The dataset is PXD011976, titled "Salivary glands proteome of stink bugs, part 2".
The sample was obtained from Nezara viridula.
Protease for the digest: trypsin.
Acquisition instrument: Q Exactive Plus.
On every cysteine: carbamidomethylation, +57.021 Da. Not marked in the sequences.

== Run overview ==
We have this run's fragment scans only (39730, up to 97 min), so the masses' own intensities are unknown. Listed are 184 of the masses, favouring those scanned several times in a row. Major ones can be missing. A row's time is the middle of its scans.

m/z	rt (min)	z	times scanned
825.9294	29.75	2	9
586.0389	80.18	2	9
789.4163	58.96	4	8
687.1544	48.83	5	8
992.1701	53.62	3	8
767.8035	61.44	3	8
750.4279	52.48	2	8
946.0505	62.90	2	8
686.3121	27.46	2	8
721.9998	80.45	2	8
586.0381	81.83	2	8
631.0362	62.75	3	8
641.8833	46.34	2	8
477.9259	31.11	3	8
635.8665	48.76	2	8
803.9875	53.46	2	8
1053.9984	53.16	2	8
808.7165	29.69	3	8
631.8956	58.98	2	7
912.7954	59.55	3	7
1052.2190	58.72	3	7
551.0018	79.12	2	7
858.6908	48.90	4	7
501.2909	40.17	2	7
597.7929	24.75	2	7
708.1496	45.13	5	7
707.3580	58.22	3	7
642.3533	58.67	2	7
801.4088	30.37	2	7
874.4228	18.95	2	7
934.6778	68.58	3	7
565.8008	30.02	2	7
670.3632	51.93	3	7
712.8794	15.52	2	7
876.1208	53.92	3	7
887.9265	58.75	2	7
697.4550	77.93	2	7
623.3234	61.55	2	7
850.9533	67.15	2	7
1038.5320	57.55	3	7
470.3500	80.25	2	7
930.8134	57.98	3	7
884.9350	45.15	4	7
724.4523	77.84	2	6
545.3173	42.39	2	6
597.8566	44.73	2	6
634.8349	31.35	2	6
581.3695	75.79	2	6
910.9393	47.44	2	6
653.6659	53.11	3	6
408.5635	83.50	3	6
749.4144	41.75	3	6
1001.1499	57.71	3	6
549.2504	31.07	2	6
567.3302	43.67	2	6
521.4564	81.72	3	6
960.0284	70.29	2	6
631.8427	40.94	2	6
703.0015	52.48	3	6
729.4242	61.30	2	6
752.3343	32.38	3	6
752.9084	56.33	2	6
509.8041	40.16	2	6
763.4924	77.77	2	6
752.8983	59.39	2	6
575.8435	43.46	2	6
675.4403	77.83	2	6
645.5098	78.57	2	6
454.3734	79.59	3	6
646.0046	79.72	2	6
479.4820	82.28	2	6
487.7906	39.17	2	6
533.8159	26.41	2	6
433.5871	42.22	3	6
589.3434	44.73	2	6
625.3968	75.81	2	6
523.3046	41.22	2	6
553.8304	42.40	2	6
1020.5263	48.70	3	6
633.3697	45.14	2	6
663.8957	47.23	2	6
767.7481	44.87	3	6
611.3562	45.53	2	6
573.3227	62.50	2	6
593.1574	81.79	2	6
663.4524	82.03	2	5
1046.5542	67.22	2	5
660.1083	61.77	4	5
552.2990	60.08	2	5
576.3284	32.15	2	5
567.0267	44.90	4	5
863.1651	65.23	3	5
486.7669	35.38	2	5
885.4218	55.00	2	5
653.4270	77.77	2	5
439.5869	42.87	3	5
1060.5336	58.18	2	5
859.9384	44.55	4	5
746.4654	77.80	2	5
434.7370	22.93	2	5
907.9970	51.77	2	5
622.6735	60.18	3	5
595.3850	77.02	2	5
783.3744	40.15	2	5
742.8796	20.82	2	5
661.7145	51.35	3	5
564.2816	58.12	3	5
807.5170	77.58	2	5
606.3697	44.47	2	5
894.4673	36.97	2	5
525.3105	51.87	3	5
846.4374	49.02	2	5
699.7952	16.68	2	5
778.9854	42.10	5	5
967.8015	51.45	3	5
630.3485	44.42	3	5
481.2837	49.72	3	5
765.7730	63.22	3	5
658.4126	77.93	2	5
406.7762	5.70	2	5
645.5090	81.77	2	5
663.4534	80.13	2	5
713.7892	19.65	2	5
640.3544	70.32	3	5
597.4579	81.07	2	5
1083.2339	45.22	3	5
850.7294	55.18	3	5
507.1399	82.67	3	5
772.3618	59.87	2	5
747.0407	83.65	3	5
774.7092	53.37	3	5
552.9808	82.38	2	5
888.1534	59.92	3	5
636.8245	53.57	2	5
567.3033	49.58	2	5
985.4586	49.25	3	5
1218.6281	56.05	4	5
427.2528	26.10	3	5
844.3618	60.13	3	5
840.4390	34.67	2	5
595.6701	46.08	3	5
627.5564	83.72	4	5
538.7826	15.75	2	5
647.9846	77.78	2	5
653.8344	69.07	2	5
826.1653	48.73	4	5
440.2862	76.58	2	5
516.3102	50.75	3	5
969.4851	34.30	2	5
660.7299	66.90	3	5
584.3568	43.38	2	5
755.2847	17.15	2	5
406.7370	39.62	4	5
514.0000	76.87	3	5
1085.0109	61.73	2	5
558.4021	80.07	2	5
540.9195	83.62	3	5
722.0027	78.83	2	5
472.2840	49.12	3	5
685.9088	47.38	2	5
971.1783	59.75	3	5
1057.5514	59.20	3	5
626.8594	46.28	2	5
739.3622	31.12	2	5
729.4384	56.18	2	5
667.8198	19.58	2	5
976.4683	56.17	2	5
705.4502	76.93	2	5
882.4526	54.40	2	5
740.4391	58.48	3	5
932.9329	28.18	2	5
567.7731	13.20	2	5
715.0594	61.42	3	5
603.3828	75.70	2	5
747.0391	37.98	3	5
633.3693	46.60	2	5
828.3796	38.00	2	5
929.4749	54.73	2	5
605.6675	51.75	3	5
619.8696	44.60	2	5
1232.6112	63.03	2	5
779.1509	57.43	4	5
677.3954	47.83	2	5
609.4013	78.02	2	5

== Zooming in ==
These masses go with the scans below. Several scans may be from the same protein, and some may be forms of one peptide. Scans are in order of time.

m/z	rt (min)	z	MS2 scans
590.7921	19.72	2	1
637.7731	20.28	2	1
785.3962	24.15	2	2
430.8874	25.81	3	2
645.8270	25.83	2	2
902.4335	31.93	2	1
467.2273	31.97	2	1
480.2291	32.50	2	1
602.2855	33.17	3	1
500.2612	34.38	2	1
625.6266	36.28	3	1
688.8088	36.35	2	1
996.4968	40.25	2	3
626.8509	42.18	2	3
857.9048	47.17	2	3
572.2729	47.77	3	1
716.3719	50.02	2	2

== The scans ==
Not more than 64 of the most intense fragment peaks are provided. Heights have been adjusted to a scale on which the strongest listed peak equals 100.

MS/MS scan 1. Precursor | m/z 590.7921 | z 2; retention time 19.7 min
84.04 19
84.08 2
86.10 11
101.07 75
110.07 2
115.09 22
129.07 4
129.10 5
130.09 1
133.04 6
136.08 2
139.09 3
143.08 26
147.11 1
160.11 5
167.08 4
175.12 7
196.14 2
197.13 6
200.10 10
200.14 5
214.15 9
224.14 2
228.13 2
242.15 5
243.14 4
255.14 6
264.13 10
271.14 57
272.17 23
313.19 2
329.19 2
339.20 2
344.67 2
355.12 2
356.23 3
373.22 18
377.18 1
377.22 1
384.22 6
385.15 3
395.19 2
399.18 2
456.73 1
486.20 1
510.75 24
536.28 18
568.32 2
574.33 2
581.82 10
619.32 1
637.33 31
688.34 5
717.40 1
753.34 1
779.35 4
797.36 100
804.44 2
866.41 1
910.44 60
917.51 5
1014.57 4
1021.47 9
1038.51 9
Plausible peptides:
  AAQICTYTPR [0.99]
Assigned peaks:
84.04 19 imm Q-NH3
84.08 2 unknown
86.10 11 imm L/I
101.07 75 imm Q
110.07 2 unknown
115.09 22 a2
129.07 4 unknown
129.10 5 unknown
130.09 1 unknown
133.04 6 imm C(cam)
136.08 2 imm Y
139.09 3 unknown
143.08 26 b2
147.11 1 unknown
160.11 5 unknown
167.08 4 unknown
175.12 7 y1
196.14 2 unknown
197.13 6 unknown
200.10 10 internal AQ
200.14 5 unknown
214.15 9 internal QI-CO
224.14 2 unknown
228.13 2 unknown
242.15 5 internal QI
243.14 4 a3
255.14 6 y2-NH3
264.13 10 unknown
271.14 57 b3
272.17 23 y2
313.19 2 internal AQI
329.19 2 unknown
339.20 2 unknown
344.67 2 unknown
355.12 2 unknown
356.23 3 a4
373.22 18 y3
377.18 1 unknown
377.22 1 unknown
384.22 6 b4
385.15 3 unknown
395.19 2 unknown
399.18 2 y6 2+
456.73 1 unknown
486.20 1 unknown
510.75 24 y8-H2O 2+
536.28 18 y4
568.32 2 unknown
574.33 2 unknown
581.82 10 unknown
619.32 1 y5-H2O
637.33 31 y5
688.34 5 unknown
717.40 1 unknown
753.34 1 unknown
779.35 4 y6-H2O
797.36 100 y6
804.44 2 unknown
866.41 1 unknown
910.44 60 y7
917.51 5 unknown
1014.57 4 unknown
1021.47 9 y8-NH3
1038.51 9 y8

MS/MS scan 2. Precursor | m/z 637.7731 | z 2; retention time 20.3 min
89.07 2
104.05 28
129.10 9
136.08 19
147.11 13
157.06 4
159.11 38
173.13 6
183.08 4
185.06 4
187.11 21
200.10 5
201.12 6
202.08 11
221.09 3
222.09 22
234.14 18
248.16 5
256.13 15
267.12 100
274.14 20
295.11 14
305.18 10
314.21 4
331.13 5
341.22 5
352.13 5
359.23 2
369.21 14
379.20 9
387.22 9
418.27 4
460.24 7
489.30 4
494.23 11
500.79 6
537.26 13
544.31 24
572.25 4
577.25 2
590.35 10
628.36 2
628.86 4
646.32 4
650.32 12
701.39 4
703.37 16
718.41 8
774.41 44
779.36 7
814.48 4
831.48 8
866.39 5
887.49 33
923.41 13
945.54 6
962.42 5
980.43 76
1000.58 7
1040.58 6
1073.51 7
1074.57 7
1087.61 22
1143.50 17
Plausible peptides:
  MYGGSEGVDMTK [0.99]
Assigned peaks:
89.07 2 unknown
104.05 28 imm M
129.10 9 y1-H2O
136.08 19 imm Y
147.11 13 y1
157.06 4 unknown
159.11 38 unknown
173.13 6 unknown
183.08 4 unknown
185.06 4 unknown
187.11 21 unknown
200.10 5 unknown
201.12 6 unknown
202.08 11 unknown
221.09 3 internal YG
222.09 22 unknown
234.14 18 unknown
248.16 5 y2
256.13 15 unknown
267.12 100 a2
274.14 20 unknown
295.11 14 b2
305.18 10 unknown
314.21 4 unknown
331.13 5 unknown
341.22 5 unknown
352.13 5 b3
359.23 2 unknown
369.21 14 unknown
379.20 9 y3
387.22 9 unknown
418.27 4 unknown
460.24 7 unknown
489.30 4 unknown
494.23 11 y4
500.79 6 unknown
537.26 13 unknown
544.31 24 unknown
572.25 4 y11 2+
577.25 2 unknown
590.35 10 unknown
628.36 2 unknown
628.86 4 unknown
646.32 4 unknown
650.32 12 y6
701.39 4 unknown
703.37 16 unknown
718.41 8 unknown
774.41 44 unknown
779.36 7 y7
814.48 4 unknown
831.48 8 unknown
866.39 5 y8
887.49 33 unknown
923.41 13 y9
945.54 6 unknown
962.42 5 y10-H2O
980.43 76 y10
1000.58 7 unknown
1040.58 6 unknown
1073.51 7 unknown
1074.57 7 unknown
1087.61 22 unknown
1143.50 17 y11
Probably co-isolated: SNENLQTAIASK (2+), giving 202.08 = b2, 234.14 = y2, 305.18 = y3, 331.13 = b3, 418.27 = y4, 489.30 = y5, 590.35 = y6, 718.41 = y7, 945.54 = y9

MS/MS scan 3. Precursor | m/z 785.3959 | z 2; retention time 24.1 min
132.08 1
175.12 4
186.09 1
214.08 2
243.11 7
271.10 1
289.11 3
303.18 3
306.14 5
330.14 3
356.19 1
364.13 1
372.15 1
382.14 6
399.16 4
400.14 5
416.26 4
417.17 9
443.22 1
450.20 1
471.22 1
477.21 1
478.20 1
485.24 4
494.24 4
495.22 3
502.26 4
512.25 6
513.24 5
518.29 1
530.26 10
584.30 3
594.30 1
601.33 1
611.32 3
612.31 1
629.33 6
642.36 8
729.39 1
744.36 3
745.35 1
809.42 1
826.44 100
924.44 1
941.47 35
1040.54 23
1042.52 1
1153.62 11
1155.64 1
Plausible peptides:
  SSGGQLVDPSPEIQR [0.99]
Assigned peaks:
132.08 1 unknown
175.12 4 y1
186.09 1 internal GQ
214.08 2 b3-H2O
243.11 7 internal GGQ
271.10 1 b4-H2O
289.11 3 b4
303.18 3 y2
306.14 5 unknown
330.14 3 internal SGGQ
356.19 1 internal GGQL
364.13 1 unknown
372.15 1 unknown
382.14 6 unknown
399.16 4 b5-H2O
400.14 5 b5-NH3
416.26 4 y3
417.17 9 b5
443.22 1 unknown
450.20 1 unknown
471.22 1 unknown
477.21 1 unknown
478.20 1 unknown
485.24 4 unknown
494.24 4 unknown
495.22 3 unknown
502.26 4 a6
512.25 6 b6-H2O
513.24 5 unknown
518.29 1 unknown
530.26 10 b6
584.30 3 unknown
594.30 1 unknown
601.33 1 a7
611.32 3 b7-H2O
612.31 1 unknown
629.33 6 b7
642.36 8 y5
729.39 1 y6
744.36 3 b8
745.35 1 unknown
809.42 1 y7-NH3
826.44 100 y7
924.44 1 y8-NH3
941.47 35 y8
1040.54 23 y9
1042.52 1 unknown
1153.62 11 y10
1155.64 1 unknown

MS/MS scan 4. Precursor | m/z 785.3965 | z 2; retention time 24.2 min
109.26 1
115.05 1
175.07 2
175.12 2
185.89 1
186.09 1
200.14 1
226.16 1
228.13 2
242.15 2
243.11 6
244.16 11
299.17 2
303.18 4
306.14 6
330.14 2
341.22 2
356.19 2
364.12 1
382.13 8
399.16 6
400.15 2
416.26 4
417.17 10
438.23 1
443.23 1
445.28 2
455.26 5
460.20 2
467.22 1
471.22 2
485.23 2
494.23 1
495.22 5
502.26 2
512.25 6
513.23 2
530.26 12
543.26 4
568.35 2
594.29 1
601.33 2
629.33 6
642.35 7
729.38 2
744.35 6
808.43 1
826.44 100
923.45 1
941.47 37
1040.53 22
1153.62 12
Same precursor as scan 3 and at about the same time. The peaks in common include that scan's y2, y3, y5, y6, y7, y8, y9 and y10.
Plausible peptides:
  SSGGQLVDPSPEIQR [0.99]
Assigned peaks:
109.26 1 unknown
115.05 1 internal GG
175.07 2 b2
175.12 2 y1
185.89 1 unknown
186.09 1 internal GQ
200.14 1 unknown
226.16 1 unknown
228.13 2 unknown
242.15 2 internal QL
243.11 6 internal GGQ
244.16 11 unknown
299.17 2 internal GQL
303.18 4 y2
306.14 6 unknown
330.14 2 internal SGGQ
341.22 2 internal QLV
356.19 2 internal GGQL
364.12 1 unknown
382.13 8 unknown
399.16 6 b5-H2O
400.15 2 b5-NH3
416.26 4 y3
417.17 10 b5
438.23 1 unknown
443.23 1 unknown
445.28 2 unknown
455.26 5 unknown
460.20 2 unknown
467.22 1 unknown
471.22 2 unknown
485.23 2 unknown
494.23 1 unknown
495.22 5 unknown
502.26 2 a6
512.25 6 b6-H2O
513.23 2 b6-NH3
530.26 12 b6
543.26 4 unknown
568.35 2 unknown
594.29 1 unknown
601.33 2 a7
629.33 6 b7
642.35 7 y5
729.38 2 y6
744.35 6 b8
808.43 1 y7-H2O
826.44 100 y7
923.45 1 y8-H2O
941.47 37 y8
1040.53 22 y9
1153.62 12 y10

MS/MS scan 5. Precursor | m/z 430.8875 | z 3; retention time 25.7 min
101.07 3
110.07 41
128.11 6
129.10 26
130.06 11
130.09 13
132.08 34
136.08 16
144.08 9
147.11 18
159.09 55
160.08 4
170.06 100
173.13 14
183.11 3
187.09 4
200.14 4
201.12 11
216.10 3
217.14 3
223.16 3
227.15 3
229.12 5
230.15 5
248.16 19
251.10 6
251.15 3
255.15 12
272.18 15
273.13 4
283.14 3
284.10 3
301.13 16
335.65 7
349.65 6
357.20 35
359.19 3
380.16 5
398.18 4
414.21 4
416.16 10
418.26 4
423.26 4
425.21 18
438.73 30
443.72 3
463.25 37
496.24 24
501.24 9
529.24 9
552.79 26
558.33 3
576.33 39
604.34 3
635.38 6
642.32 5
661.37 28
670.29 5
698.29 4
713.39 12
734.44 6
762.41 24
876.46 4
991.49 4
Plausible peptides:
  WIDYHISQTK [0.99]
Assigned peaks:
101.07 3 imm Q
110.07 41 imm H
128.11 6 unknown
129.10 26 y1-H2O
130.06 11 unknown
130.09 13 y1-NH3
132.08 34 unknown
136.08 16 imm Y
144.08 9 unknown
147.11 18 y1
159.09 55 imm W
160.08 4 unknown
170.06 100 unknown
173.13 14 unknown
183.11 3 unknown
187.09 4 unknown
200.14 4 unknown
201.12 11 unknown
216.10 3 internal SQ
217.14 3 unknown
223.16 3 internal HI-CO
227.15 3 unknown
229.12 5 internal ID
230.15 5 y2-H2O
248.16 19 y2
251.10 6 unknown
251.15 3 internal HI
255.15 12 unknown
272.18 15 a2
273.13 4 internal YH-CO
283.14 3 unknown
284.10 3 unknown
301.13 16 internal YH
335.65 7 unknown
349.65 6 unknown
357.20 35 y6 2+
359.19 3 y3-NH3
380.16 5 unknown
398.18 4 unknown
414.21 4 internal YHI
416.16 10 internal DYH
418.26 4 unknown
423.26 4 unknown
425.21 18 p-NH3 3+
438.73 30 y7 2+
443.72 3 unknown
463.25 37 y4
496.24 24 y8 2+
501.24 9 unknown
529.24 9 internal IDYH
552.79 26 y9 2+
558.33 3 y5-H2O
576.33 39 y5
604.34 3 unknown
635.38 6 unknown
642.32 5 unknown
661.37 28 unknown
670.29 5 unknown
698.29 4 unknown
713.39 12 y6
734.44 6 unknown
762.41 24 unknown
876.46 4 y7
991.49 4 y8
Probably co-isolated: VTGWGLTK (2+), giving 201.12 = b2, 418.26 = y4, 501.24 = b5, 604.34 = y5, 661.37 = y6, 762.41 = y7

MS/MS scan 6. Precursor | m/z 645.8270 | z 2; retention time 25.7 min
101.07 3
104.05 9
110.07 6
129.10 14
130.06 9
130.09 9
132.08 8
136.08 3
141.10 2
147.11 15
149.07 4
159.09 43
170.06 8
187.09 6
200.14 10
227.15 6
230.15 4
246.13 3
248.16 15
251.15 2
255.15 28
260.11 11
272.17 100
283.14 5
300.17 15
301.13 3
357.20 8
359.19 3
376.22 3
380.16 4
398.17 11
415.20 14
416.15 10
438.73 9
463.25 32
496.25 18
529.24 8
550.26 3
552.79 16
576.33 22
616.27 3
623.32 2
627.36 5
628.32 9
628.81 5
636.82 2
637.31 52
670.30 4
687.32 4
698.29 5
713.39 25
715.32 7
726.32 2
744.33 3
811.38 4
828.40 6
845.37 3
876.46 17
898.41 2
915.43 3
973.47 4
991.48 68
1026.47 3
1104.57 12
The same neutral mass as scan 5, in a different charge state and at about the same time. Recurring here: scan 5's y5, y6, y6 2+, y7, y7 2+, y8, y8 2+ and y9 2+.
Plausible peptides:
  WIDYHISQTK [0.99]
Assigned peaks:
101.07 3 imm Q
104.05 9 unknown
110.07 6 imm H
129.10 14 y1-H2O
130.06 9 unknown
130.09 9 y1-NH3
132.08 8 unknown
136.08 3 imm Y
141.10 2 unknown
147.11 15 y1
149.07 4 unknown
159.09 43 imm W
170.06 8 unknown
187.09 6 unknown
200.14 10 unknown
227.15 6 unknown
230.15 4 y2-H2O
246.13 3 unknown
248.16 15 y2
251.15 2 internal HI
255.15 28 unknown
260.11 11 unknown
272.17 100 a2
283.14 5 unknown
300.17 15 b2
301.13 3 internal YH
357.20 8 y6 2+
359.19 3 y3-NH3
376.22 3 y3
380.16 4 unknown
398.17 11 unknown
415.20 14 b3
416.15 10 internal DYH
438.73 9 y7 2+
463.25 32 y4
496.25 18 y8 2+
529.24 8 internal IDYH
550.26 3 unknown
552.79 16 y9 2+
576.33 22 y5
616.27 3 unknown
623.32 2 unknown
627.36 5 unknown
628.32 9 unknown
628.81 5 unknown
636.82 2 p-H2O 2+
637.31 52 p-NH3 2+
670.30 4 unknown
687.32 4 a5
698.29 5 unknown
713.39 25 y6
715.32 7 b5
726.32 2 unknown
744.33 3 unknown
811.38 4 unknown
828.40 6 b6
845.37 3 unknown
876.46 17 y7
898.41 2 unknown
915.43 3 b7
973.47 4 y8-H2O
991.48 68 y8
1026.47 3 b8-NH3
1104.57 12 y9

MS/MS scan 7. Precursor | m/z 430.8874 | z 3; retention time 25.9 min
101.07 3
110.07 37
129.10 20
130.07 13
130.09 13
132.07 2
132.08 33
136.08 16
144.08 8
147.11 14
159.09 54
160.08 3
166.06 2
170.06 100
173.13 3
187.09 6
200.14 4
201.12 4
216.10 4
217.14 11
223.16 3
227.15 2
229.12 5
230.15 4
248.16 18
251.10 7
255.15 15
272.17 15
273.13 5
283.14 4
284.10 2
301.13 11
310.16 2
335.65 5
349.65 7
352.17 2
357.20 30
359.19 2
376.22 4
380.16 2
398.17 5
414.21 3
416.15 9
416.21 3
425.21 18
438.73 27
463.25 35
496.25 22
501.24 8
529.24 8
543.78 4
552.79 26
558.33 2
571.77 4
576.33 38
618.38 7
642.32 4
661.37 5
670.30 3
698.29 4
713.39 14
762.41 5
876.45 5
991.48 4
Same precursor as scan 5 and at about the same time. Recurring here: that scan's y5, y6, y6 2+, y7, y7 2+, y8, y8 2+ and y9 2+.
Plausible peptides:
  WIDYHISQTK [0.99]
Assigned peaks:
101.07 3 imm Q
110.07 37 imm H
129.10 20 y1-H2O
130.07 13 unknown
130.09 13 y1-NH3
132.07 2 unknown
132.08 33 unknown
136.08 16 imm Y
144.08 8 unknown
147.11 14 y1
159.09 54 imm W
160.08 3 unknown
166.06 2 unknown
170.06 100 unknown
173.13 3 internal IS-CO
187.09 6 unknown
200.14 4 unknown
201.12 4 internal IS
216.10 4 internal SQ
217.14 11 unknown
223.16 3 unknown
227.15 2 unknown
229.12 5 internal ID
230.15 4 y2-H2O
248.16 18 y2
251.10 7 unknown
255.15 15 unknown
272.17 15 a2
273.13 5 internal YH-CO
283.14 4 unknown
284.10 2 unknown
301.13 11 internal YH
310.16 2 unknown
335.65 5 unknown
349.65 7 unknown
352.17 2 unknown
357.20 30 y6 2+
359.19 2 y3-NH3
376.22 4 y3
380.16 2 unknown
398.17 5 unknown
414.21 3 internal YHI
416.15 9 internal DYH
416.21 3 unknown
425.21 18 p-NH3 3+
438.73 27 y7 2+
463.25 35 y4
496.25 22 y8 2+
501.24 8 internal YHIS
529.24 8 internal IDYH
543.78 4 y9-H2O 2+
552.79 26 y9 2+
558.33 2 y5-H2O
571.77 4 unknown
576.33 38 y5
618.38 7 unknown
642.32 4 unknown
661.37 5 unknown
670.30 3 unknown
698.29 4 unknown
713.39 14 y6
762.41 5 unknown
876.45 5 y7
991.48 4 y8

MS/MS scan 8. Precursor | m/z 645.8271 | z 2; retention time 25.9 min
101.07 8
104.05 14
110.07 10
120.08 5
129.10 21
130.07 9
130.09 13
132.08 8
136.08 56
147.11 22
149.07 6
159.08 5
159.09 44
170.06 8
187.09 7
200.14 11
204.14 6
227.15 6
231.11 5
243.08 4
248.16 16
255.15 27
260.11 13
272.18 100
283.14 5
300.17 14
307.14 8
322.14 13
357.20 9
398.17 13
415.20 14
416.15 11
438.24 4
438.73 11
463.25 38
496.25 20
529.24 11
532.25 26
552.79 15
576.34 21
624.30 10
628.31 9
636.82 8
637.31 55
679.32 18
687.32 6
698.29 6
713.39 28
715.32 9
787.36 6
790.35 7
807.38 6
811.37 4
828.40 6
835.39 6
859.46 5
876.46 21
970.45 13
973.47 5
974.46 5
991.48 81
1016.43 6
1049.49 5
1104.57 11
The same precursor as scan 6 and at about the same time. The peaks in common include that scan's y6, y6 2+, y7, y7 2+, y8, y8 2+, y9 and y9 2+.
Plausible peptides:
  WIDYHISQTK [0.99]
Assigned peaks:
101.07 8 imm Q
104.05 14 unknown
110.07 10 imm H
120.08 5 unknown
129.10 21 y1-H2O
130.07 9 unknown
130.09 13 y1-NH3
132.08 8 unknown
136.08 56 imm Y
147.11 22 y1
149.07 6 unknown
159.08 5 unknown
159.09 44 imm W
170.06 8 unknown
187.09 7 unknown
200.14 11 unknown
204.14 6 unknown
227.15 6 unknown
231.11 5 unknown
243.08 4 unknown
248.16 16 y2
255.15 27 unknown
260.11 13 unknown
272.18 100 a2
283.14 5 unknown
300.17 14 b2
307.14 8 unknown
322.14 13 unknown
357.20 9 y6 2+
398.17 13 unknown
415.20 14 b3
416.15 11 internal DYH
438.24 4 unknown
438.73 11 y7 2+
463.25 38 y4
496.25 20 y8 2+
529.24 11 internal IDYH
532.25 26 unknown
552.79 15 y9 2+
576.34 21 y5
624.30 10 unknown
628.31 9 unknown
636.82 8 p-H2O 2+
637.31 55 p-NH3 2+
679.32 18 unknown
687.32 6 a5
698.29 6 unknown
713.39 28 y6
715.32 9 b5
787.36 6 unknown
790.35 7 unknown
807.38 6 unknown
811.37 4 unknown
828.40 6 b6
835.39 6 unknown
859.46 5 unknown
876.46 21 y7
970.45 13 unknown
973.47 5 y8-H2O
974.46 5 y8-NH3
991.48 81 y8
1016.43 6 unknown
1049.49 5 unknown
1104.57 11 y9
Probably co-isolated: QFDNYGESFGK (2+), giving 204.14 = y2, 438.24 = y4, 624.30 = y6, 787.36 = y7, 1016.43 = y9

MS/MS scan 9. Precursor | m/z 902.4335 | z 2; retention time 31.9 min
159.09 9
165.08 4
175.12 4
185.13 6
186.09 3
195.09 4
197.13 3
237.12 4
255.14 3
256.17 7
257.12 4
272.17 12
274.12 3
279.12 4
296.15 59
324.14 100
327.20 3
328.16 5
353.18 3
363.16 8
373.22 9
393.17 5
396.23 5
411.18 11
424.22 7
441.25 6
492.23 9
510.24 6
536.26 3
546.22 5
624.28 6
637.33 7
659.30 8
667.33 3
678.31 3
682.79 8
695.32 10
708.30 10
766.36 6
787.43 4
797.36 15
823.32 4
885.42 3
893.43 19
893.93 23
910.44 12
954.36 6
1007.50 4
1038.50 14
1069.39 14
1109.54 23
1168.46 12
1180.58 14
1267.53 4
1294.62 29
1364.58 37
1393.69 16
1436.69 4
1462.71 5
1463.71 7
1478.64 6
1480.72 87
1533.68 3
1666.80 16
Compared with scan 1, this peptide measures about 623.28 Da heavier. Recurring here: that scan's y1, y2, y3, y5, y6, y7 and y8. Moved by the same mass: scan 1's b2 to 766.36 (b7 here), b4 to 1007.50 (b9 here).
Plausible peptides:
  HWSVNAAQICTYTPR [0.99]
Assigned peaks:
159.09 9 imm W
165.08 4 unknown
175.12 4 y1
185.13 6 unknown
186.09 3 internal NA
195.09 4 unknown
197.13 3 unknown
237.12 4 unknown
255.14 3 y2-NH3
256.17 7 unknown
257.12 4 internal NAA
272.17 12 y2
274.12 3 internal WS
279.12 4 unknown
296.15 59 a2
324.14 100 b2
327.20 3 unknown
328.16 5 unknown
353.18 3 unknown
363.16 8 unknown
373.22 9 y3
393.17 5 b3-H2O
396.23 5 unknown
411.18 11 b3
424.22 7 unknown
441.25 6 unknown
492.23 9 b4-H2O
510.24 6 b4
536.26 3 unknown
546.22 5 unknown
624.28 6 b5
637.33 7 y5
659.30 8 unknown
667.33 3 a6
678.31 3 unknown
682.79 8 unknown
695.32 10 b6
708.30 10 unknown
766.36 6 b7
787.43 4 unknown
797.36 15 y6
823.32 4 unknown
885.42 3 unknown
893.43 19 p-H2O 2+
893.93 23 p-H2O 2+ isotope
910.44 12 y7
954.36 6 unknown
1007.50 4 b9
1038.50 14 y8
1069.39 14 unknown
1109.54 23 y9
1168.46 12 unknown
1180.58 14 y10
1267.53 4 unknown
1294.62 29 y11
1364.58 37 unknown
1393.69 16 y12
1436.69 4 unknown
1462.71 5 y13-H2O
1463.71 7 y13-H2O isotope
1478.64 6 unknown
1480.72 87 y13
1533.68 3 unknown
1666.80 16 y14
Probably co-isolated: IAAANPVVDMDGDEMTR (2+), giving 185.13 = b2, 256.17 = b3, 327.20 = b4, 441.25 = b5, 708.30 = y6, 823.32 = y7, 954.36 = y8, 1069.39 = y9, 1168.46 = y10, 1267.53 = y11, 1364.58 = y12

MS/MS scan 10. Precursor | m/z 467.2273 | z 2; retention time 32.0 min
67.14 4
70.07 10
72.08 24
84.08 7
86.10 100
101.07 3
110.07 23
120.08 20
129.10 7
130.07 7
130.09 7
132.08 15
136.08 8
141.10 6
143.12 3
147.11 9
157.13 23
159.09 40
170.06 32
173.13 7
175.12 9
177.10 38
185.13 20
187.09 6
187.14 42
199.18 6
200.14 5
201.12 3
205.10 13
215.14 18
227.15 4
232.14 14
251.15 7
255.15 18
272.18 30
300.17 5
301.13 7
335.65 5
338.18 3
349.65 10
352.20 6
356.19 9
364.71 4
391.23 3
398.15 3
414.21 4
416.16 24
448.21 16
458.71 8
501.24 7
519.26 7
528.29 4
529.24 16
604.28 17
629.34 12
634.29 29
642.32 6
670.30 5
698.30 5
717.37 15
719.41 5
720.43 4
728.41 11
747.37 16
Against scan 6, this peptide measures about 357.20 Da lighter. Shared peaks include scan 6's b2. Shifted by that mass: that scan's y6 to 356.19 (y3 here), y7 to 519.26 (y4 here), y8 to 634.29 (y5 here), y9 to 747.37 (y6 here).
Plausible peptides:
  WIDYHIS [0.75]
Assigned peaks:
67.14 4 unknown
70.07 10 unknown
72.08 24 unknown
84.08 7 unknown
86.10 100 imm L/I
101.07 3 unknown
110.07 23 imm H
120.08 20 unknown
129.10 7 unknown
130.07 7 unknown
130.09 7 unknown
132.08 15 unknown
136.08 8 imm Y
141.10 6 unknown
143.12 3 unknown
147.11 9 unknown
157.13 23 unknown
159.09 40 imm W
170.06 32 unknown
173.13 7 unknown
175.12 9 unknown
177.10 38 unknown
185.13 20 unknown
187.09 6 unknown
187.14 42 unknown
199.18 6 unknown
200.14 5 unknown
201.12 3 y2-H2O
205.10 13 unknown
215.14 18 unknown
227.15 4 unknown
232.14 14 unknown
251.15 7 unknown
255.15 18 unknown
272.18 30 a2
300.17 5 b2
301.13 7 unknown
335.65 5 unknown
338.18 3 y3-H2O
349.65 10 unknown
352.20 6 unknown
356.19 9 y3
364.71 4 unknown
391.23 3 unknown
398.15 3 unknown
414.21 4 internal YHI
416.16 24 internal DYH
448.21 16 unknown
458.71 8 p-NH3 2+
501.24 7 y4-H2O
519.26 7 y4
528.29 4 unknown
529.24 16 internal IDYH
604.28 17 unknown
629.34 12 unknown
634.29 29 y5
642.32 6 unknown
670.30 5 unknown
698.30 5 unknown
717.37 15 unknown
719.41 5 unknown
720.43 4 unknown
728.41 11 unknown
747.37 16 y6

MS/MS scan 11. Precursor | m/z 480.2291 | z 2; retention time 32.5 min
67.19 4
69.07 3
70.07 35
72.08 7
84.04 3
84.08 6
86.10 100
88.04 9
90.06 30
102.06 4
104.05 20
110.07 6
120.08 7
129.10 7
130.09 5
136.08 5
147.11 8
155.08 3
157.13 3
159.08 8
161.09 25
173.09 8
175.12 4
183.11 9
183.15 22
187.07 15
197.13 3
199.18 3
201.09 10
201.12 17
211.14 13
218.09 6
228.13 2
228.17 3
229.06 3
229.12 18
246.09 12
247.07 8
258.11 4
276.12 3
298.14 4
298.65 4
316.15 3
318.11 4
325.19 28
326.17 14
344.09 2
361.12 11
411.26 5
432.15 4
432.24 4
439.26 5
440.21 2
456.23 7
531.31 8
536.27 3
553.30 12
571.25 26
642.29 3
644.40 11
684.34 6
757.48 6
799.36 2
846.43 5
Plausible peptides:
  LDPINMDAA [0.99]
Assigned peaks:
67.19 4 unknown
69.07 3 unknown
70.07 35 imm P
72.08 7 unknown
84.04 3 unknown
84.08 6 unknown
86.10 100 imm L/I
88.04 9 imm D
90.06 30 y1
102.06 4 unknown
104.05 20 imm M
110.07 6 unknown
120.08 7 unknown
129.10 7 unknown
130.09 5 unknown
136.08 5 unknown
147.11 8 unknown
155.08 3 unknown
157.13 3 unknown
159.08 8 internal DA-CO
161.09 25 y2
173.09 8 unknown
175.12 4 unknown
183.11 9 unknown
183.15 22 internal PI-CO
187.07 15 internal DA
197.13 3 unknown
199.18 3 unknown
201.09 10 unknown
201.12 17 a2
211.14 13 internal PI
218.09 6 internal NM-CO
228.13 2 internal IN
228.17 3 unknown
229.06 3 unknown
229.12 18 b2
246.09 12 internal NM
247.07 8 internal MD
258.11 4 y3-H2O
276.12 3 y3
298.14 4 unknown
298.65 4 unknown
316.15 3 unknown
318.11 4 internal MDA
325.19 28 internal PIN
326.17 14 b3
344.09 2 unknown
361.12 11 internal NMD
411.26 5 a4
432.15 4 internal NMDA
432.24 4 unknown
439.26 5 b4
440.21 2 internal DPIN
456.23 7 internal PINM
531.31 8 unknown
536.27 3 b5-NH3
553.30 12 b5
571.25 26 internal PINMD
642.29 3 internal PINMDA
644.40 11 unknown
684.34 6 b6
757.48 6 unknown
799.36 2 b7
846.43 5 unknown

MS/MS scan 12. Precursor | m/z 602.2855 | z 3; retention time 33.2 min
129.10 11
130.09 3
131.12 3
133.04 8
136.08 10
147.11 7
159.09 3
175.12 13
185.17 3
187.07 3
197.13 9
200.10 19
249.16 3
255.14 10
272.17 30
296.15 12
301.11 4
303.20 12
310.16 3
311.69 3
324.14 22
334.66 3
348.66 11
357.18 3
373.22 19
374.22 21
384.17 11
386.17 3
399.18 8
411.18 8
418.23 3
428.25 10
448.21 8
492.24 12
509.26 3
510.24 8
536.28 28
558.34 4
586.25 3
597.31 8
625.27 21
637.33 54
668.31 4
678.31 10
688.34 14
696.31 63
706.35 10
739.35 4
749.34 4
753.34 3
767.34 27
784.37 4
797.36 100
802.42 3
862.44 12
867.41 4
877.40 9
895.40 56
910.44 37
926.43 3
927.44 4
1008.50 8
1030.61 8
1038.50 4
Relative to scan 9, this peptide measures about 0.98 Da heavier. Shared peaks include that scan's b4, y1, y2, y3, y5, y6, y7 and y8. Moved by the same mass: that scan's b5 to 625.27, b6 to 696.31, b7 to 767.34, b9 to 1008.50.
Plausible peptides:
  HWSVN(deam)AAQICTYTPR [0.99]
Assigned peaks:
129.10 11 unknown
130.09 3 unknown
131.12 3 unknown
133.04 8 imm C(cam)
136.08 10 imm Y
147.11 7 unknown
159.09 3 imm W
175.12 13 y1
185.17 3 unknown
187.07 3 internal N(deam)A
197.13 9 unknown
200.10 19 internal AQ
249.16 3 unknown
255.14 10 y2-NH3
272.17 30 y2
296.15 12 a2
301.11 4 unknown
303.20 12 unknown
310.16 3 y5-H2O 2+
311.69 3 unknown
324.14 22 b2
334.66 3 unknown
348.66 11 b6 2+
357.18 3 internal VN(deam)AA
373.22 19 y3
374.22 21 unknown
384.17 11 b7 2+
386.17 3 internal N(deam)AAQ
399.18 8 y6 2+
411.18 8 b3
418.23 3 unknown
428.25 10 unknown
448.21 8 b8 2+
492.24 12 b4-H2O
509.26 3 unknown
510.24 8 b4
536.28 28 y4
558.34 4 unknown
586.25 3 unknown
597.31 8 unknown
625.27 21 b5
637.33 54 y5
668.31 4 a6
678.31 10 unknown
688.34 14 unknown
696.31 63 b6
706.35 10 unknown
739.35 4 a7
749.34 4 b7-H2O
753.34 3 unknown
767.34 27 b7
784.37 4 unknown
797.36 100 y6
802.42 3 unknown
862.44 12 unknown
867.41 4 a8
877.40 9 b8-H2O
895.40 56 b8
910.44 37 y7
926.43 3 unknown
927.44 4 unknown
1008.50 8 b9
1030.61 8 unknown
1038.50 4 y8

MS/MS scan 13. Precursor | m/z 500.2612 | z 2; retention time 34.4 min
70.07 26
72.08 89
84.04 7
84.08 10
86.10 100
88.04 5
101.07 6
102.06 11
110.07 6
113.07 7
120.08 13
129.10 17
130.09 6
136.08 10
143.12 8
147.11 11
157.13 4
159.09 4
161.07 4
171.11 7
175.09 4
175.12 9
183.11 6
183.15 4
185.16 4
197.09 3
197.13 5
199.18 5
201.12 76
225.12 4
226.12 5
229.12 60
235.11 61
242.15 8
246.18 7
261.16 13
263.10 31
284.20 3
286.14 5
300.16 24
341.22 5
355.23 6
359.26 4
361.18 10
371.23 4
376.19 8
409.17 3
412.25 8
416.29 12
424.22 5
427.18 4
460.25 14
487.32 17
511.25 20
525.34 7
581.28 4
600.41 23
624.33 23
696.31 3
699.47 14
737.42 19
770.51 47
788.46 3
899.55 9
Plausible peptides:
  DFLLSYNK [0.99]
Assigned peaks:
70.07 26 unknown
72.08 89 unknown
84.04 7 unknown
84.08 10 imm K-NH3
86.10 100 imm L/I
88.04 5 a1
101.07 6 unknown
102.06 11 unknown
110.07 6 unknown
113.07 7 unknown
120.08 13 imm F
129.10 17 y1-H2O
130.09 6 y1-NH3
136.08 10 imm Y
143.12 8 unknown
147.11 11 y1
157.13 4 unknown
159.09 4 unknown
161.07 4 unknown
171.11 7 unknown
175.09 4 unknown
175.12 9 unknown
183.11 6 unknown
183.15 4 unknown
185.16 4 unknown
197.09 3 unknown
197.13 5 unknown
199.18 5 unknown
201.12 76 unknown
225.12 4 unknown
226.12 5 unknown
229.12 60 unknown
235.11 61 a2
242.15 8 unknown
246.18 7 unknown
261.16 13 y2
263.10 31 b2
284.20 3 unknown
286.14 5 unknown
300.16 24 unknown
341.22 5 unknown
355.23 6 unknown
359.26 4 unknown
361.18 10 unknown
371.23 4 unknown
376.19 8 b3
409.17 3 unknown
412.25 8 unknown
416.29 12 unknown
424.22 5 y3
427.18 4 unknown
460.25 14 unknown
487.32 17 unknown
511.25 20 y4
525.34 7 unknown
581.28 4 unknown
600.41 23 unknown
624.33 23 y5
696.31 3 unknown
699.47 14 unknown
737.42 19 y6
770.51 47 unknown
788.46 3 unknown
899.55 9 unknown
Probably co-isolated: VEAVIAGLVK (2+), giving 229.12 = b2, 246.18 = y2, 300.16 = b3, 359.26 = y3, 416.29 = y4, 487.32 = y5, 600.41 = y6, 699.47 = y7, 770.51 = y8, 899.55 = y9

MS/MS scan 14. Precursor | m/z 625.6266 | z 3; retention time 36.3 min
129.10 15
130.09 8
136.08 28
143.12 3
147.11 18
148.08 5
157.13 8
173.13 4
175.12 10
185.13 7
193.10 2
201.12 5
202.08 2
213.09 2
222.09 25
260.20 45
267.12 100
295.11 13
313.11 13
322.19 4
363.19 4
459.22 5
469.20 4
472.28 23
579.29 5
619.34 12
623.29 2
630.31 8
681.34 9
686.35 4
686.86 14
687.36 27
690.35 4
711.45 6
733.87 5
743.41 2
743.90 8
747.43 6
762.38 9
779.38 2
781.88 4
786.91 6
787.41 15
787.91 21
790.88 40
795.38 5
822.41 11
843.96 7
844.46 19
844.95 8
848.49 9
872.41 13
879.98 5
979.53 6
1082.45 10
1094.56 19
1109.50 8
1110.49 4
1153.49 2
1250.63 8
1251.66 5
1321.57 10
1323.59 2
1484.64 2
Compared with scan 2, the neutral mass is about 600.33 Da heavier. Shared peaks include scan 2's b2 and y1. Shifted by that mass, divided by the ion's charge: scan 2's y2 to 848.49 (y7 here), y3 to 979.53 (y8 here), y4 to 1094.56 (y9 here), y6 to 1250.63 (y11 here), y11 2+ to 872.41 (y16 2+ here).
Plausible peptides:
  MYGGSEGVDMTKFPDIK [0.99]
Assigned peaks:
129.10 15 y1-H2O
130.09 8 y1-NH3
136.08 28 imm Y
143.12 3 unknown
147.11 18 y1
148.08 5 unknown
157.13 8 unknown
173.13 4 unknown
175.12 10 unknown
185.13 7 unknown
193.10 2 unknown
201.12 5 unknown
202.08 2 internal GGS
213.09 2 internal PD
222.09 25 unknown
260.20 45 y2
267.12 100 a2
295.11 13 b2
313.11 13 unknown
322.19 4 unknown
363.19 4 unknown
459.22 5 unknown
469.20 4 unknown
472.28 23 y4
579.29 5 unknown
619.34 12 y5
623.29 2 unknown
630.31 8 unknown
681.34 9 y12-H2O 2+
686.35 4 unknown
686.86 14 unknown
687.36 27 unknown
690.35 4 y12 2+
711.45 6 unknown
733.87 5 y13 2+
743.41 2 unknown
743.90 8 unknown
747.43 6 y6
762.38 9 y14 2+
779.38 2 unknown
781.88 4 y15-H2O 2+
786.91 6 unknown
787.41 15 unknown
787.91 21 unknown
790.88 40 y15 2+
795.38 5 unknown
822.41 11 unknown
843.96 7 unknown
844.46 19 unknown
844.95 8 unknown
848.49 9 y7
872.41 13 y16 2+
879.98 5 unknown
979.53 6 y8
1082.45 10 unknown
1094.56 19 y9
1109.50 8 unknown
1110.49 4 unknown
1153.49 2 unknown
1250.63 8 y11
1251.66 5 unknown
1321.57 10 unknown
1323.59 2 unknown
1484.64 2 unknown

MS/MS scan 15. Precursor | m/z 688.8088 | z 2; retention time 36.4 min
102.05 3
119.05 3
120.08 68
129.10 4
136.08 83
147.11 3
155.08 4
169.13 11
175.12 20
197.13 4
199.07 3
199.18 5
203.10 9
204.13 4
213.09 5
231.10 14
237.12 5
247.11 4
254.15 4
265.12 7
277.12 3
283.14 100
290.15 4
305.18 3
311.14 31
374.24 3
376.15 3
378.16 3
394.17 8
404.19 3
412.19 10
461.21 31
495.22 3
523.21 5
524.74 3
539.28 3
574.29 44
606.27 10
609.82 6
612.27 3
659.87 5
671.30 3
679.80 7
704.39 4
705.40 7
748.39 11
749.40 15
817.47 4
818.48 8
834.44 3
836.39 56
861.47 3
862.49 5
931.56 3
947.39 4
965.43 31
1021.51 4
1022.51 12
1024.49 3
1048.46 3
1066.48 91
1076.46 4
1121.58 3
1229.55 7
Plausible peptides:
  FYTVFDGEQDR [0.95]
Assigned peaks:
102.05 3 imm E
119.05 3 unknown
120.08 68 imm F
129.10 4 unknown
136.08 83 imm Y
147.11 3 unknown
155.08 4 unknown
169.13 11 unknown
175.12 20 y1
197.13 4 unknown
199.07 3 unknown
199.18 5 unknown
203.10 9 unknown
204.13 4 unknown
213.09 5 unknown
231.10 14 unknown
237.12 5 internal YT-CO
247.11 4 internal YT-H2O
254.15 4 unknown
265.12 7 internal YT
277.12 3 unknown
283.14 100 a2
290.15 4 y2
305.18 3 unknown
311.14 31 b2
374.24 3 unknown
376.15 3 unknown
378.16 3 unknown
394.17 8 b3-H2O
404.19 3 unknown
412.19 10 b3
461.21 31 unknown
495.22 3 unknown
523.21 5 unknown
524.74 3 y9-H2O 2+
539.28 3 unknown
574.29 44 unknown
606.27 10 y10-H2O 2+
609.82 6 unknown
612.27 3 unknown
659.87 5 unknown
671.30 3 unknown
679.80 7 p-H2O 2+
704.39 4 unknown
705.40 7 unknown
748.39 11 unknown
749.40 15 unknown
817.47 4 unknown
818.48 8 unknown
834.44 3 unknown
836.39 56 unknown
861.47 3 unknown
862.49 5 unknown
931.56 3 unknown
947.39 4 unknown
965.43 31 y8
1021.51 4 unknown
1022.51 12 unknown
1024.49 3 unknown
1048.46 3 y9-H2O
1066.48 91 y9
1076.46 4 unknown
1121.58 3 unknown
1229.55 7 y10
Probably co-isolated: VGPVCLPNYGLGK (2+), giving 147.11 = y1, 204.13 = y2, 254.15 = b3, 374.24 = y4, 748.39 = y7, 1021.51 = y9

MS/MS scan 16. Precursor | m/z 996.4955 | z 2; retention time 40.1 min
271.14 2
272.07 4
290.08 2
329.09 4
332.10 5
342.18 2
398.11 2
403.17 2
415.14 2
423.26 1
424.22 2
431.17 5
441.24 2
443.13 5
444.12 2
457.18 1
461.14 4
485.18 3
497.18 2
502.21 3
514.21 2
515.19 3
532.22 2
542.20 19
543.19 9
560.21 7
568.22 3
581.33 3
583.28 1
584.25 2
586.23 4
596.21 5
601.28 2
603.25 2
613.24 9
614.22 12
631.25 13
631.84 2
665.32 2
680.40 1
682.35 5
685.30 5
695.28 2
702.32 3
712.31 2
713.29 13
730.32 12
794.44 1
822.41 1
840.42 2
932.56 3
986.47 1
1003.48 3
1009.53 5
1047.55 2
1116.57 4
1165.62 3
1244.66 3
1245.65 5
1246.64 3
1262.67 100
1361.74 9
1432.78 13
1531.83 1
Plausible peptides:
  ECGNVAVPGVNTNVSAYLK [0.99]
Assigned peaks:
271.14 2 internal GNV
272.07 4 b2-H2O
290.08 2 b2
329.09 4 b3-H2O
332.10 5 internal CGN
342.18 2 internal GNVA
398.11 2 unknown
403.17 2 unknown
415.14 2 unknown
423.26 1 y3
424.22 2 unknown
431.17 5 internal CGNV
441.24 2 unknown
443.13 5 b4-H2O
444.12 2 b4-NH3
457.18 1 unknown
461.14 4 b4
485.18 3 unknown
497.18 2 unknown
502.21 3 unknown
514.21 2 unknown
515.19 3 unknown
532.22 2 unknown
542.20 19 b5-H2O
543.19 9 unknown
560.21 7 b5
568.22 3 unknown
581.33 3 y5
583.28 1 internal PGVNTN
584.25 2 unknown
586.23 4 unknown
596.21 5 unknown
601.28 2 unknown
603.25 2 a6
613.24 9 b6-H2O
614.22 12 b6-NH3
631.25 13 b6
631.84 2 y12 2+
665.32 2 unknown
680.40 1 y6
682.35 5 unknown
685.30 5 unknown
695.28 2 unknown
702.32 3 a7
712.31 2 b7-H2O
713.29 13 b7-NH3
730.32 12 b7
794.44 1 y7
822.41 1 unknown
840.42 2 unknown
932.56 3 unknown
986.47 1 unknown
1003.48 3 unknown
1009.53 5 y9
1047.55 2 unknown
1116.57 4 unknown
1165.62 3 y11
1244.66 3 y12-H2O
1245.65 5 y12-NH3
1246.64 3 unknown
1262.67 100 y12
1361.74 9 y13
1432.78 13 y14
1531.83 1 y15

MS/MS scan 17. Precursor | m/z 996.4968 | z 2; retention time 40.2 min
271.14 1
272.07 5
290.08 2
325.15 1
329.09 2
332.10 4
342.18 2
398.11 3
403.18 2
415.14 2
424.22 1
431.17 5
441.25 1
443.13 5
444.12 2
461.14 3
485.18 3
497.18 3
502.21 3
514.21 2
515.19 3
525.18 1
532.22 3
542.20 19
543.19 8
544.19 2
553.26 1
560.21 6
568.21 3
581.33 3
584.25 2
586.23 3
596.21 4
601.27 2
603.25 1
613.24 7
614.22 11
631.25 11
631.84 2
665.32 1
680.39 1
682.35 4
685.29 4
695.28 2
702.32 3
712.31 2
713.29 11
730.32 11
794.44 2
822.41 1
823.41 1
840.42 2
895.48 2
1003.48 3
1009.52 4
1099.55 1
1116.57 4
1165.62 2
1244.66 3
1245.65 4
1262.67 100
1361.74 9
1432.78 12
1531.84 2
Same precursor as scan 16 and at about the same time. The peaks in common include that scan's y7, y9, y11, y12, y12 2+, y13, y14 and y15.
Plausible peptides:
  ECGNVAVPGVNTNVSAYLK [0.99]
Assigned peaks:
271.14 1 internal GNV
272.07 5 b2-H2O
290.08 2 b2
325.15 1 unknown
329.09 2 b3-H2O
332.10 4 internal CGN
342.18 2 internal GNVA
398.11 3 unknown
403.18 2 unknown
415.14 2 unknown
424.22 1 unknown
431.17 5 internal CGNV
441.25 1 unknown
443.13 5 b4-H2O
444.12 2 b4-NH3
461.14 3 b4
485.18 3 unknown
497.18 3 unknown
502.21 3 unknown
514.21 2 unknown
515.19 3 unknown
525.18 1 unknown
532.22 3 unknown
542.20 19 b5-H2O
543.19 8 unknown
544.19 2 unknown
553.26 1 unknown
560.21 6 b5
568.21 3 unknown
581.33 3 y5
584.25 2 unknown
586.23 3 unknown
596.21 4 unknown
601.27 2 unknown
603.25 1 a6
613.24 7 b6-H2O
614.22 11 b6-NH3
631.25 11 b6
631.84 2 y12 2+
665.32 1 unknown
680.39 1 y6
682.35 4 unknown
685.29 4 unknown
695.28 2 unknown
702.32 3 a7
712.31 2 b7-H2O
713.29 11 b7-NH3
730.32 11 b7
794.44 2 y7
822.41 1 unknown
823.41 1 unknown
840.42 2 unknown
895.48 2 y8
1003.48 3 unknown
1009.52 4 y9
1099.55 1 unknown
1116.57 4 unknown
1165.62 2 y11
1244.66 3 y12-H2O
1245.65 4 y12-NH3
1262.67 100 y12
1361.74 9 y13
1432.78 12 y14
1531.84 2 y15

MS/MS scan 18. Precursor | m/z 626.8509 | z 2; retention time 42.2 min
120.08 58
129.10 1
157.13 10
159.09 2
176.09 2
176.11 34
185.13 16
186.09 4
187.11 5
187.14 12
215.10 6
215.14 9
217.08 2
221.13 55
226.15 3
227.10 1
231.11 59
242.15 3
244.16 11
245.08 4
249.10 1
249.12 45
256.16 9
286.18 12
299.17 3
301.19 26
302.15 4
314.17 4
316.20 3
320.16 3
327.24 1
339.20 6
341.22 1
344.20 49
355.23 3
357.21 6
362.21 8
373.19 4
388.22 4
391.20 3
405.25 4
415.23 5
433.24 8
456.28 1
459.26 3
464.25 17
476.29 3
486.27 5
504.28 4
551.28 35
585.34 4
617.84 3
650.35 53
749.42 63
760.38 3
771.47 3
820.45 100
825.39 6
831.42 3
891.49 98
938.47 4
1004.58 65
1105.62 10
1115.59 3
Plausible peptides:
  FTLAAVVSYGPK [0.99]
Assigned peaks:
120.08 58 imm F
129.10 1 y1-H2O
157.13 10 internal LA-CO
159.09 2 unknown
176.09 2 unknown
176.11 34 unknown
185.13 16 internal LA
186.09 4 unknown
187.11 5 internal VS
187.14 12 internal TL-CO
215.10 6 unknown
215.14 9 internal TL
217.08 2 unknown
221.13 55 a2
226.15 3 y2-H2O
227.10 1 unknown
231.11 59 b2-H2O
242.15 3 internal AAV
244.16 11 y2
245.08 4 unknown
249.10 1 unknown
249.12 45 b2
256.16 9 internal LAA
286.18 12 internal TLA
299.17 3 unknown
301.19 26 y3
302.15 4 unknown
314.17 4 unknown
316.20 3 unknown
320.16 3 unknown
327.24 1 unknown
339.20 6 unknown
341.22 1 internal AAVV
344.20 49 b3-H2O
355.23 3 internal LAAV
357.21 6 internal TLAA
362.21 8 b3
373.19 4 unknown
388.22 4 unknown
391.20 3 unknown
405.25 4 a4
415.23 5 b4-H2O
433.24 8 b4
456.28 1 unknown
459.26 3 unknown
464.25 17 y4
476.29 3 a5
486.27 5 b5-H2O
504.28 4 b5
551.28 35 y5
585.34 4 b6-H2O
617.84 3 p-H2O 2+
650.35 53 y6
749.42 63 y7
760.38 3 unknown
771.47 3 unknown
820.45 100 y8
825.39 6 unknown
831.42 3 unknown
891.49 98 y9
938.47 4 unknown
1004.58 65 y10
1105.62 10 y11
1115.59 3 unknown

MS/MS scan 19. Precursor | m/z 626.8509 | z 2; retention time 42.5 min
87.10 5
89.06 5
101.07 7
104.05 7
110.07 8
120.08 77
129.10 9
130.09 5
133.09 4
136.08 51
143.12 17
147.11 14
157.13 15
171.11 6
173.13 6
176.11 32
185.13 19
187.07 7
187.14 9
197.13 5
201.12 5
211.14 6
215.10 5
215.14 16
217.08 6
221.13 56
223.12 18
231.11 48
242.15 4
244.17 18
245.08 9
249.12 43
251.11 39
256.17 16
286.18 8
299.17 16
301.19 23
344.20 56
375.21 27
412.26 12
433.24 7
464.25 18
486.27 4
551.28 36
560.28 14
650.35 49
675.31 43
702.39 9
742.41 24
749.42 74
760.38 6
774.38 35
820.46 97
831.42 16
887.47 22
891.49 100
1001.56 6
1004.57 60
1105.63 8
The same precursor as scan 18 and at about the same time. Shared peaks include that scan's y4, y5, y6, y7, y8, y9, y10 and y11.
Plausible peptides:
  FTLAAVVSYGPK [0.99]
Assigned peaks:
87.10 5 unknown
89.06 5 unknown
101.07 7 unknown
104.05 7 unknown
110.07 8 unknown
120.08 77 imm F
129.10 9 y1-H2O
130.09 5 y1-NH3
133.09 4 unknown
136.08 51 imm Y
143.12 17 internal AV-CO
147.11 14 y1
157.13 15 internal LA-CO
171.11 6 internal AV
173.13 6 unknown
176.11 32 unknown
185.13 19 internal LA
187.07 7 unknown
187.14 9 internal TL-CO
197.13 5 internal TL-H2O
201.12 5 unknown
211.14 6 unknown
215.10 5 unknown
215.14 16 internal TL
217.08 6 unknown
221.13 56 a2
223.12 18 unknown
231.11 48 b2-H2O
242.15 4 internal AAV
244.17 18 y2
245.08 9 unknown
249.12 43 b2
251.11 39 unknown
256.17 16 internal LAA
286.18 8 internal TLA
299.17 16 unknown
301.19 23 y3
344.20 56 b3-H2O
375.21 27 y7 2+
412.26 12 unknown
433.24 7 b4
464.25 18 y4
486.27 4 b5-H2O
551.28 36 y5
560.28 14 unknown
650.35 49 y6
675.31 43 unknown
702.39 9 unknown
742.41 24 unknown
749.42 74 y7
760.38 6 unknown
774.38 35 unknown
820.46 97 y8
831.42 16 unknown
887.47 22 unknown
891.49 100 y9
1001.56 6 unknown
1004.57 60 y10
1105.63 8 y11

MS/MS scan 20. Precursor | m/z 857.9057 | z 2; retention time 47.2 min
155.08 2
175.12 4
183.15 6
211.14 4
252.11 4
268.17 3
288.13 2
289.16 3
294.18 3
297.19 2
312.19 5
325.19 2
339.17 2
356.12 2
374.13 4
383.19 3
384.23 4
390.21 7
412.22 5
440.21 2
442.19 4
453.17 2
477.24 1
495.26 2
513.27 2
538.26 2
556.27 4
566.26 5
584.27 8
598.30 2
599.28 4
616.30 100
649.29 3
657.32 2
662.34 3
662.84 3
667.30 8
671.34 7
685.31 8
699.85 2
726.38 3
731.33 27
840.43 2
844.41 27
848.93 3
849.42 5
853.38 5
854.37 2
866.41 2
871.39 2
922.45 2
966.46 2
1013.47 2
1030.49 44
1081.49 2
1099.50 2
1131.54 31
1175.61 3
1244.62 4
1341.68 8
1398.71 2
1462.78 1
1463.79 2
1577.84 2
Plausible peptides:
  GDSGGPLTWLDPETNR [0.99]
Assigned peaks:
155.08 2 internal GP
175.12 4 y1
183.15 6 internal PL-CO
211.14 4 internal PL
252.11 4 unknown
268.17 3 internal GPL
288.13 2 internal TW
289.16 3 y2
294.18 3 internal PLT-H2O
297.19 2 unknown
312.19 5 internal PLT
325.19 2 internal GGPL
339.17 2 unknown
356.12 2 b5-H2O
374.13 4 b5
383.19 3 unknown
384.23 4 unknown
390.21 7 y3
412.22 5 unknown
440.21 2 unknown
442.19 4 internal PETN
453.17 2 b6-H2O
477.24 1 unknown
495.26 2 unknown
513.27 2 unknown
538.26 2 unknown
556.27 4 a7
566.26 5 b7-H2O
584.27 8 b7
598.30 2 y5-H2O
599.28 4 y5-NH3
616.30 100 y5
649.29 3 unknown
657.32 2 a8
662.34 3 y11-H2O 2+
662.84 3 y11-H2O 2+ isotope
667.30 8 b8-H2O
671.34 7 y11 2+
685.31 8 b8
699.85 2 y12 2+
726.38 3 internal PLTWLD
731.33 27 y6
840.43 2 unknown
844.41 27 y7
848.93 3 unknown
849.42 5 unknown
853.38 5 b9-H2O
854.37 2 unknown
866.41 2 unknown
871.39 2 b9
922.45 2 unknown
966.46 2 b10-H2O
1013.47 2 y8-NH3
1030.49 44 y8
1081.49 2 b11-H2O
1099.50 2 b11
1131.54 31 y9
1175.61 3 unknown
1244.62 4 y10
1341.68 8 y11
1398.71 2 y12
1462.78 1 unknown
1463.79 2 unknown
1577.84 2 unknown

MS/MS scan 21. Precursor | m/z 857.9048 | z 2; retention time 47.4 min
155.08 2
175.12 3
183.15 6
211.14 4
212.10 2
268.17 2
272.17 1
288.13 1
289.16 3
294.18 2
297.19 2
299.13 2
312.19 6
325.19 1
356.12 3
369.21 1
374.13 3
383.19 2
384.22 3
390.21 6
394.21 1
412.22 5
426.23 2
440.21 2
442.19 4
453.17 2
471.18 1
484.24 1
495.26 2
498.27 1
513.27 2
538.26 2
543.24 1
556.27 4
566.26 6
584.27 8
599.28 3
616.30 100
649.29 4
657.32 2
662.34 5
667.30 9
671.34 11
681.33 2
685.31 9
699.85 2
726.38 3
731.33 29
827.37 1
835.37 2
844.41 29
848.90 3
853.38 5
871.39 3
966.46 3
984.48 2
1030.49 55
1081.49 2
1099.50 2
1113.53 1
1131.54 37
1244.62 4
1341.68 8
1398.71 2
Same precursor as scan 20 and at about the same time. Recurring here: that scan's y7, y8, y9, y10, y11, y11 2+, y12 and y12 2+.
Plausible peptides:
  GDSGGPLTWLDPETNR [0.99]
Assigned peaks:
155.08 2 internal GP
175.12 3 y1
183.15 6 internal PL-CO
211.14 4 internal PL
212.10 2 internal GGP
268.17 2 internal GPL
272.17 1 unknown
288.13 1 internal TW
289.16 3 y2
294.18 2 internal PLT-H2O
297.19 2 unknown
299.13 2 internal SGGP
312.19 6 internal PLT
325.19 1 internal GGPL
356.12 3 b5-H2O
369.21 1 internal GPLT
374.13 3 b5
383.19 2 unknown
384.22 3 unknown
390.21 6 y3
394.21 1 unknown
412.22 5 unknown
426.23 2 unknown
440.21 2 unknown
442.19 4 internal PETN
453.17 2 b6-H2O
471.18 1 b6
484.24 1 unknown
495.26 2 unknown
498.27 1 internal PLTW
513.27 2 unknown
538.26 2 unknown
543.24 1 unknown
556.27 4 a7
566.26 6 b7-H2O
584.27 8 b7
599.28 3 y5-NH3
616.30 100 y5
649.29 4 unknown
657.32 2 a8
662.34 5 y11-H2O 2+
667.30 9 b8-H2O
671.34 11 y11 2+
681.33 2 unknown
685.31 9 b8
699.85 2 y12 2+
726.38 3 internal PLTWLD
731.33 29 y6
827.37 1 unknown
835.37 2 unknown
844.41 29 y7
848.90 3 p-H2O 2+
853.38 5 b9-H2O
871.39 3 b9
966.46 3 b10-H2O
984.48 2 b10
1030.49 55 y8
1081.49 2 b11-H2O
1099.50 2 b11
1113.53 1 y9-H2O
1131.54 37 y9
1244.62 4 y10
1341.68 8 y11
1398.71 2 y12

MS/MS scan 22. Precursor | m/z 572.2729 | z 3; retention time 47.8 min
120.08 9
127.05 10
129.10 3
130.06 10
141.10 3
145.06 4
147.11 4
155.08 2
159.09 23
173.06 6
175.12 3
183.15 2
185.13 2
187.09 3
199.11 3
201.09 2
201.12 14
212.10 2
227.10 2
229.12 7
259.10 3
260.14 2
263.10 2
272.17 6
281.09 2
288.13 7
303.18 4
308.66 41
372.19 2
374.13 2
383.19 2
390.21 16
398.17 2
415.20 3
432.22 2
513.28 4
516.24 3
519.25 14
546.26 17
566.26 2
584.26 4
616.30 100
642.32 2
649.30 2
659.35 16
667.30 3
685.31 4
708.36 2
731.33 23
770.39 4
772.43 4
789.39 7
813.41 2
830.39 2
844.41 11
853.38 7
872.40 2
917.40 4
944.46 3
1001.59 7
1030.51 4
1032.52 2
Same neutral mass as scan 20, in a different charge state. The peaks in common include that scan's b5, b7, b8, y1, y3, y5, y6 and y7.
Plausible peptides:
  GDSGGPLTWLDPETNR [0.99]
Assigned peaks:
120.08 9 unknown
127.05 10 unknown
129.10 3 unknown
130.06 10 unknown
141.10 3 unknown
145.06 4 a2
147.11 4 unknown
155.08 2 internal GP
159.09 23 imm W
173.06 6 b2
175.12 3 y1
183.15 2 unknown
185.13 2 unknown
187.09 3 unknown
199.11 3 internal PE-CO
201.09 2 unknown
201.12 14 internal LD-CO
212.10 2 internal GGP
227.10 2 internal PE
229.12 7 internal LD
259.10 3 unknown
260.14 2 internal TW-CO
263.10 2 unknown
272.17 6 unknown
281.09 2 unknown
288.13 7 internal TW
303.18 4 unknown
308.66 41 y5 2+
372.19 2 unknown
374.13 2 b5
383.19 2 unknown
390.21 16 y3
398.17 2 unknown
415.20 3 internal WLD
432.22 2 unknown
513.28 4 unknown
516.24 3 internal TWLD
519.25 14 y4
546.26 17 unknown
566.26 2 unknown
584.26 4 b7
616.30 100 y5
642.32 2 unknown
649.30 2 unknown
659.35 16 unknown
667.30 3 b8-H2O
685.31 4 b8
708.36 2 unknown
731.33 23 y6
770.39 4 unknown
772.43 4 unknown
789.39 7 unknown
813.41 2 unknown
830.39 2 unknown
844.41 11 y7
853.38 7 b9-H2O
872.40 2 unknown
917.40 4 unknown
944.46 3 unknown
1001.59 7 unknown
1030.51 4 unknown
1032.52 2 unknown

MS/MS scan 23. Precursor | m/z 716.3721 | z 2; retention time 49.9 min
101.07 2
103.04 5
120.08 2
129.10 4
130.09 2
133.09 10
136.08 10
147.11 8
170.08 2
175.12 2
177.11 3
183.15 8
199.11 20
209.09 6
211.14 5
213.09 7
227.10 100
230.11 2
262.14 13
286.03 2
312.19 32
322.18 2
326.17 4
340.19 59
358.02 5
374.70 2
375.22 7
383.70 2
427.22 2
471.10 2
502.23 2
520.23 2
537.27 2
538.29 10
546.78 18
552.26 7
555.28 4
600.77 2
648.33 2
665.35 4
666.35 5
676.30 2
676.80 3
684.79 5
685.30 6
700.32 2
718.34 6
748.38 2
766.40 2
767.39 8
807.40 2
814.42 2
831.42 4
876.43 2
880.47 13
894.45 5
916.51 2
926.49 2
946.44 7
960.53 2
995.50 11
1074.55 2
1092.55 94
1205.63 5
Plausible peptides: unassigned

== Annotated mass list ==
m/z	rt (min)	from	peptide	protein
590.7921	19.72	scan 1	AAQICTYTPR	limulus clotting factor C (A0A9P0MWT7)
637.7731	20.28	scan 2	MYGGSEGVDMTK	ATP synthase-coupling factor 6, mitochondrial (A0A9P0H4R8)
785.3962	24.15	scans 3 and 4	SSGGQLVDPSPEIQR	ATP synthase-coupling factor 6, mitochondrial (A0A9P0H4R8)
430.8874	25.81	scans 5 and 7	WIDYHISQTK	limulus clotting factor C (A0A9P0MWT7)
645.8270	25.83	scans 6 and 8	WIDYHISQTK	limulus clotting factor C (A0A9P0MWT7)
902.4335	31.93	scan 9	HWSVNAAQICTYTPR	limulus clotting factor C (A0A9P0MWT7)
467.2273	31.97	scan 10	WIDYHIS (uncertain)	limulus clotting factor C (A0A9P0MWT7), if the peptide is right
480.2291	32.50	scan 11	LDPINMDAA	ATP synthase-coupling factor 6, mitochondrial (A0A9P0H4R8)
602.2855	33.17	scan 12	HWSVN(deam)AAQICTYTPR	limulus clotting factor C (A0A9P0MWT7)
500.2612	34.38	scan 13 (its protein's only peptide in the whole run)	DFLLSYNK	Mitochondrial import inner membrane translocase subunit (A0A9P0E2I5) (rests on one peptide)
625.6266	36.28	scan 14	MYGGSEGVDMTKFPDIK	ATP synthase-coupling factor 6, mitochondrial (A0A9P0H4R8)
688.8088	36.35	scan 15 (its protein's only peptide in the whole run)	FYTVFDGEQDR	Peptidase A1 domain-containing protein (A0A9P0MNY2) (rests on one peptide)
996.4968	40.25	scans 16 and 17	ECGNVAVPGVNTNVSAYLK	limulus clotting factor C (A0A9P0MWT7)
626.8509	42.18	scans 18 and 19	FTLAAVVSYGPK	limulus clotting factor C (A0A9P0MWT7)
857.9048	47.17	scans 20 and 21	GDSGGPLTWLDPETNR	limulus clotting factor C (A0A9P0MWT7)
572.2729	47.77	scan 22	GDSGGPLTWLDPETNR	limulus clotting factor C (A0A9P0MWT7)
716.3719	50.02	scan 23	unknown	-

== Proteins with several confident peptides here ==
- Scans 1, 5, 6, 7, 8, 9, 12, 16, 17, 18, 19, 20, 21 and 22: 6 peptides of limulus clotting factor C (NEZAVI_LOCUS14981, A0A9P0MWT7). These scans cover residues 193-207 and 213-269 of its 277 residues. Scan 10 may belong here too.
- Scans 2, 3, 4, 11 and 14: 4 peptides of ATP synthase-coupling factor 6, mitochondrial (NEZAVI_LOCUS5691, A0A9P0H4R8). These scans cover residues 52-66, 78-94 and 100-108 of its 108 residues.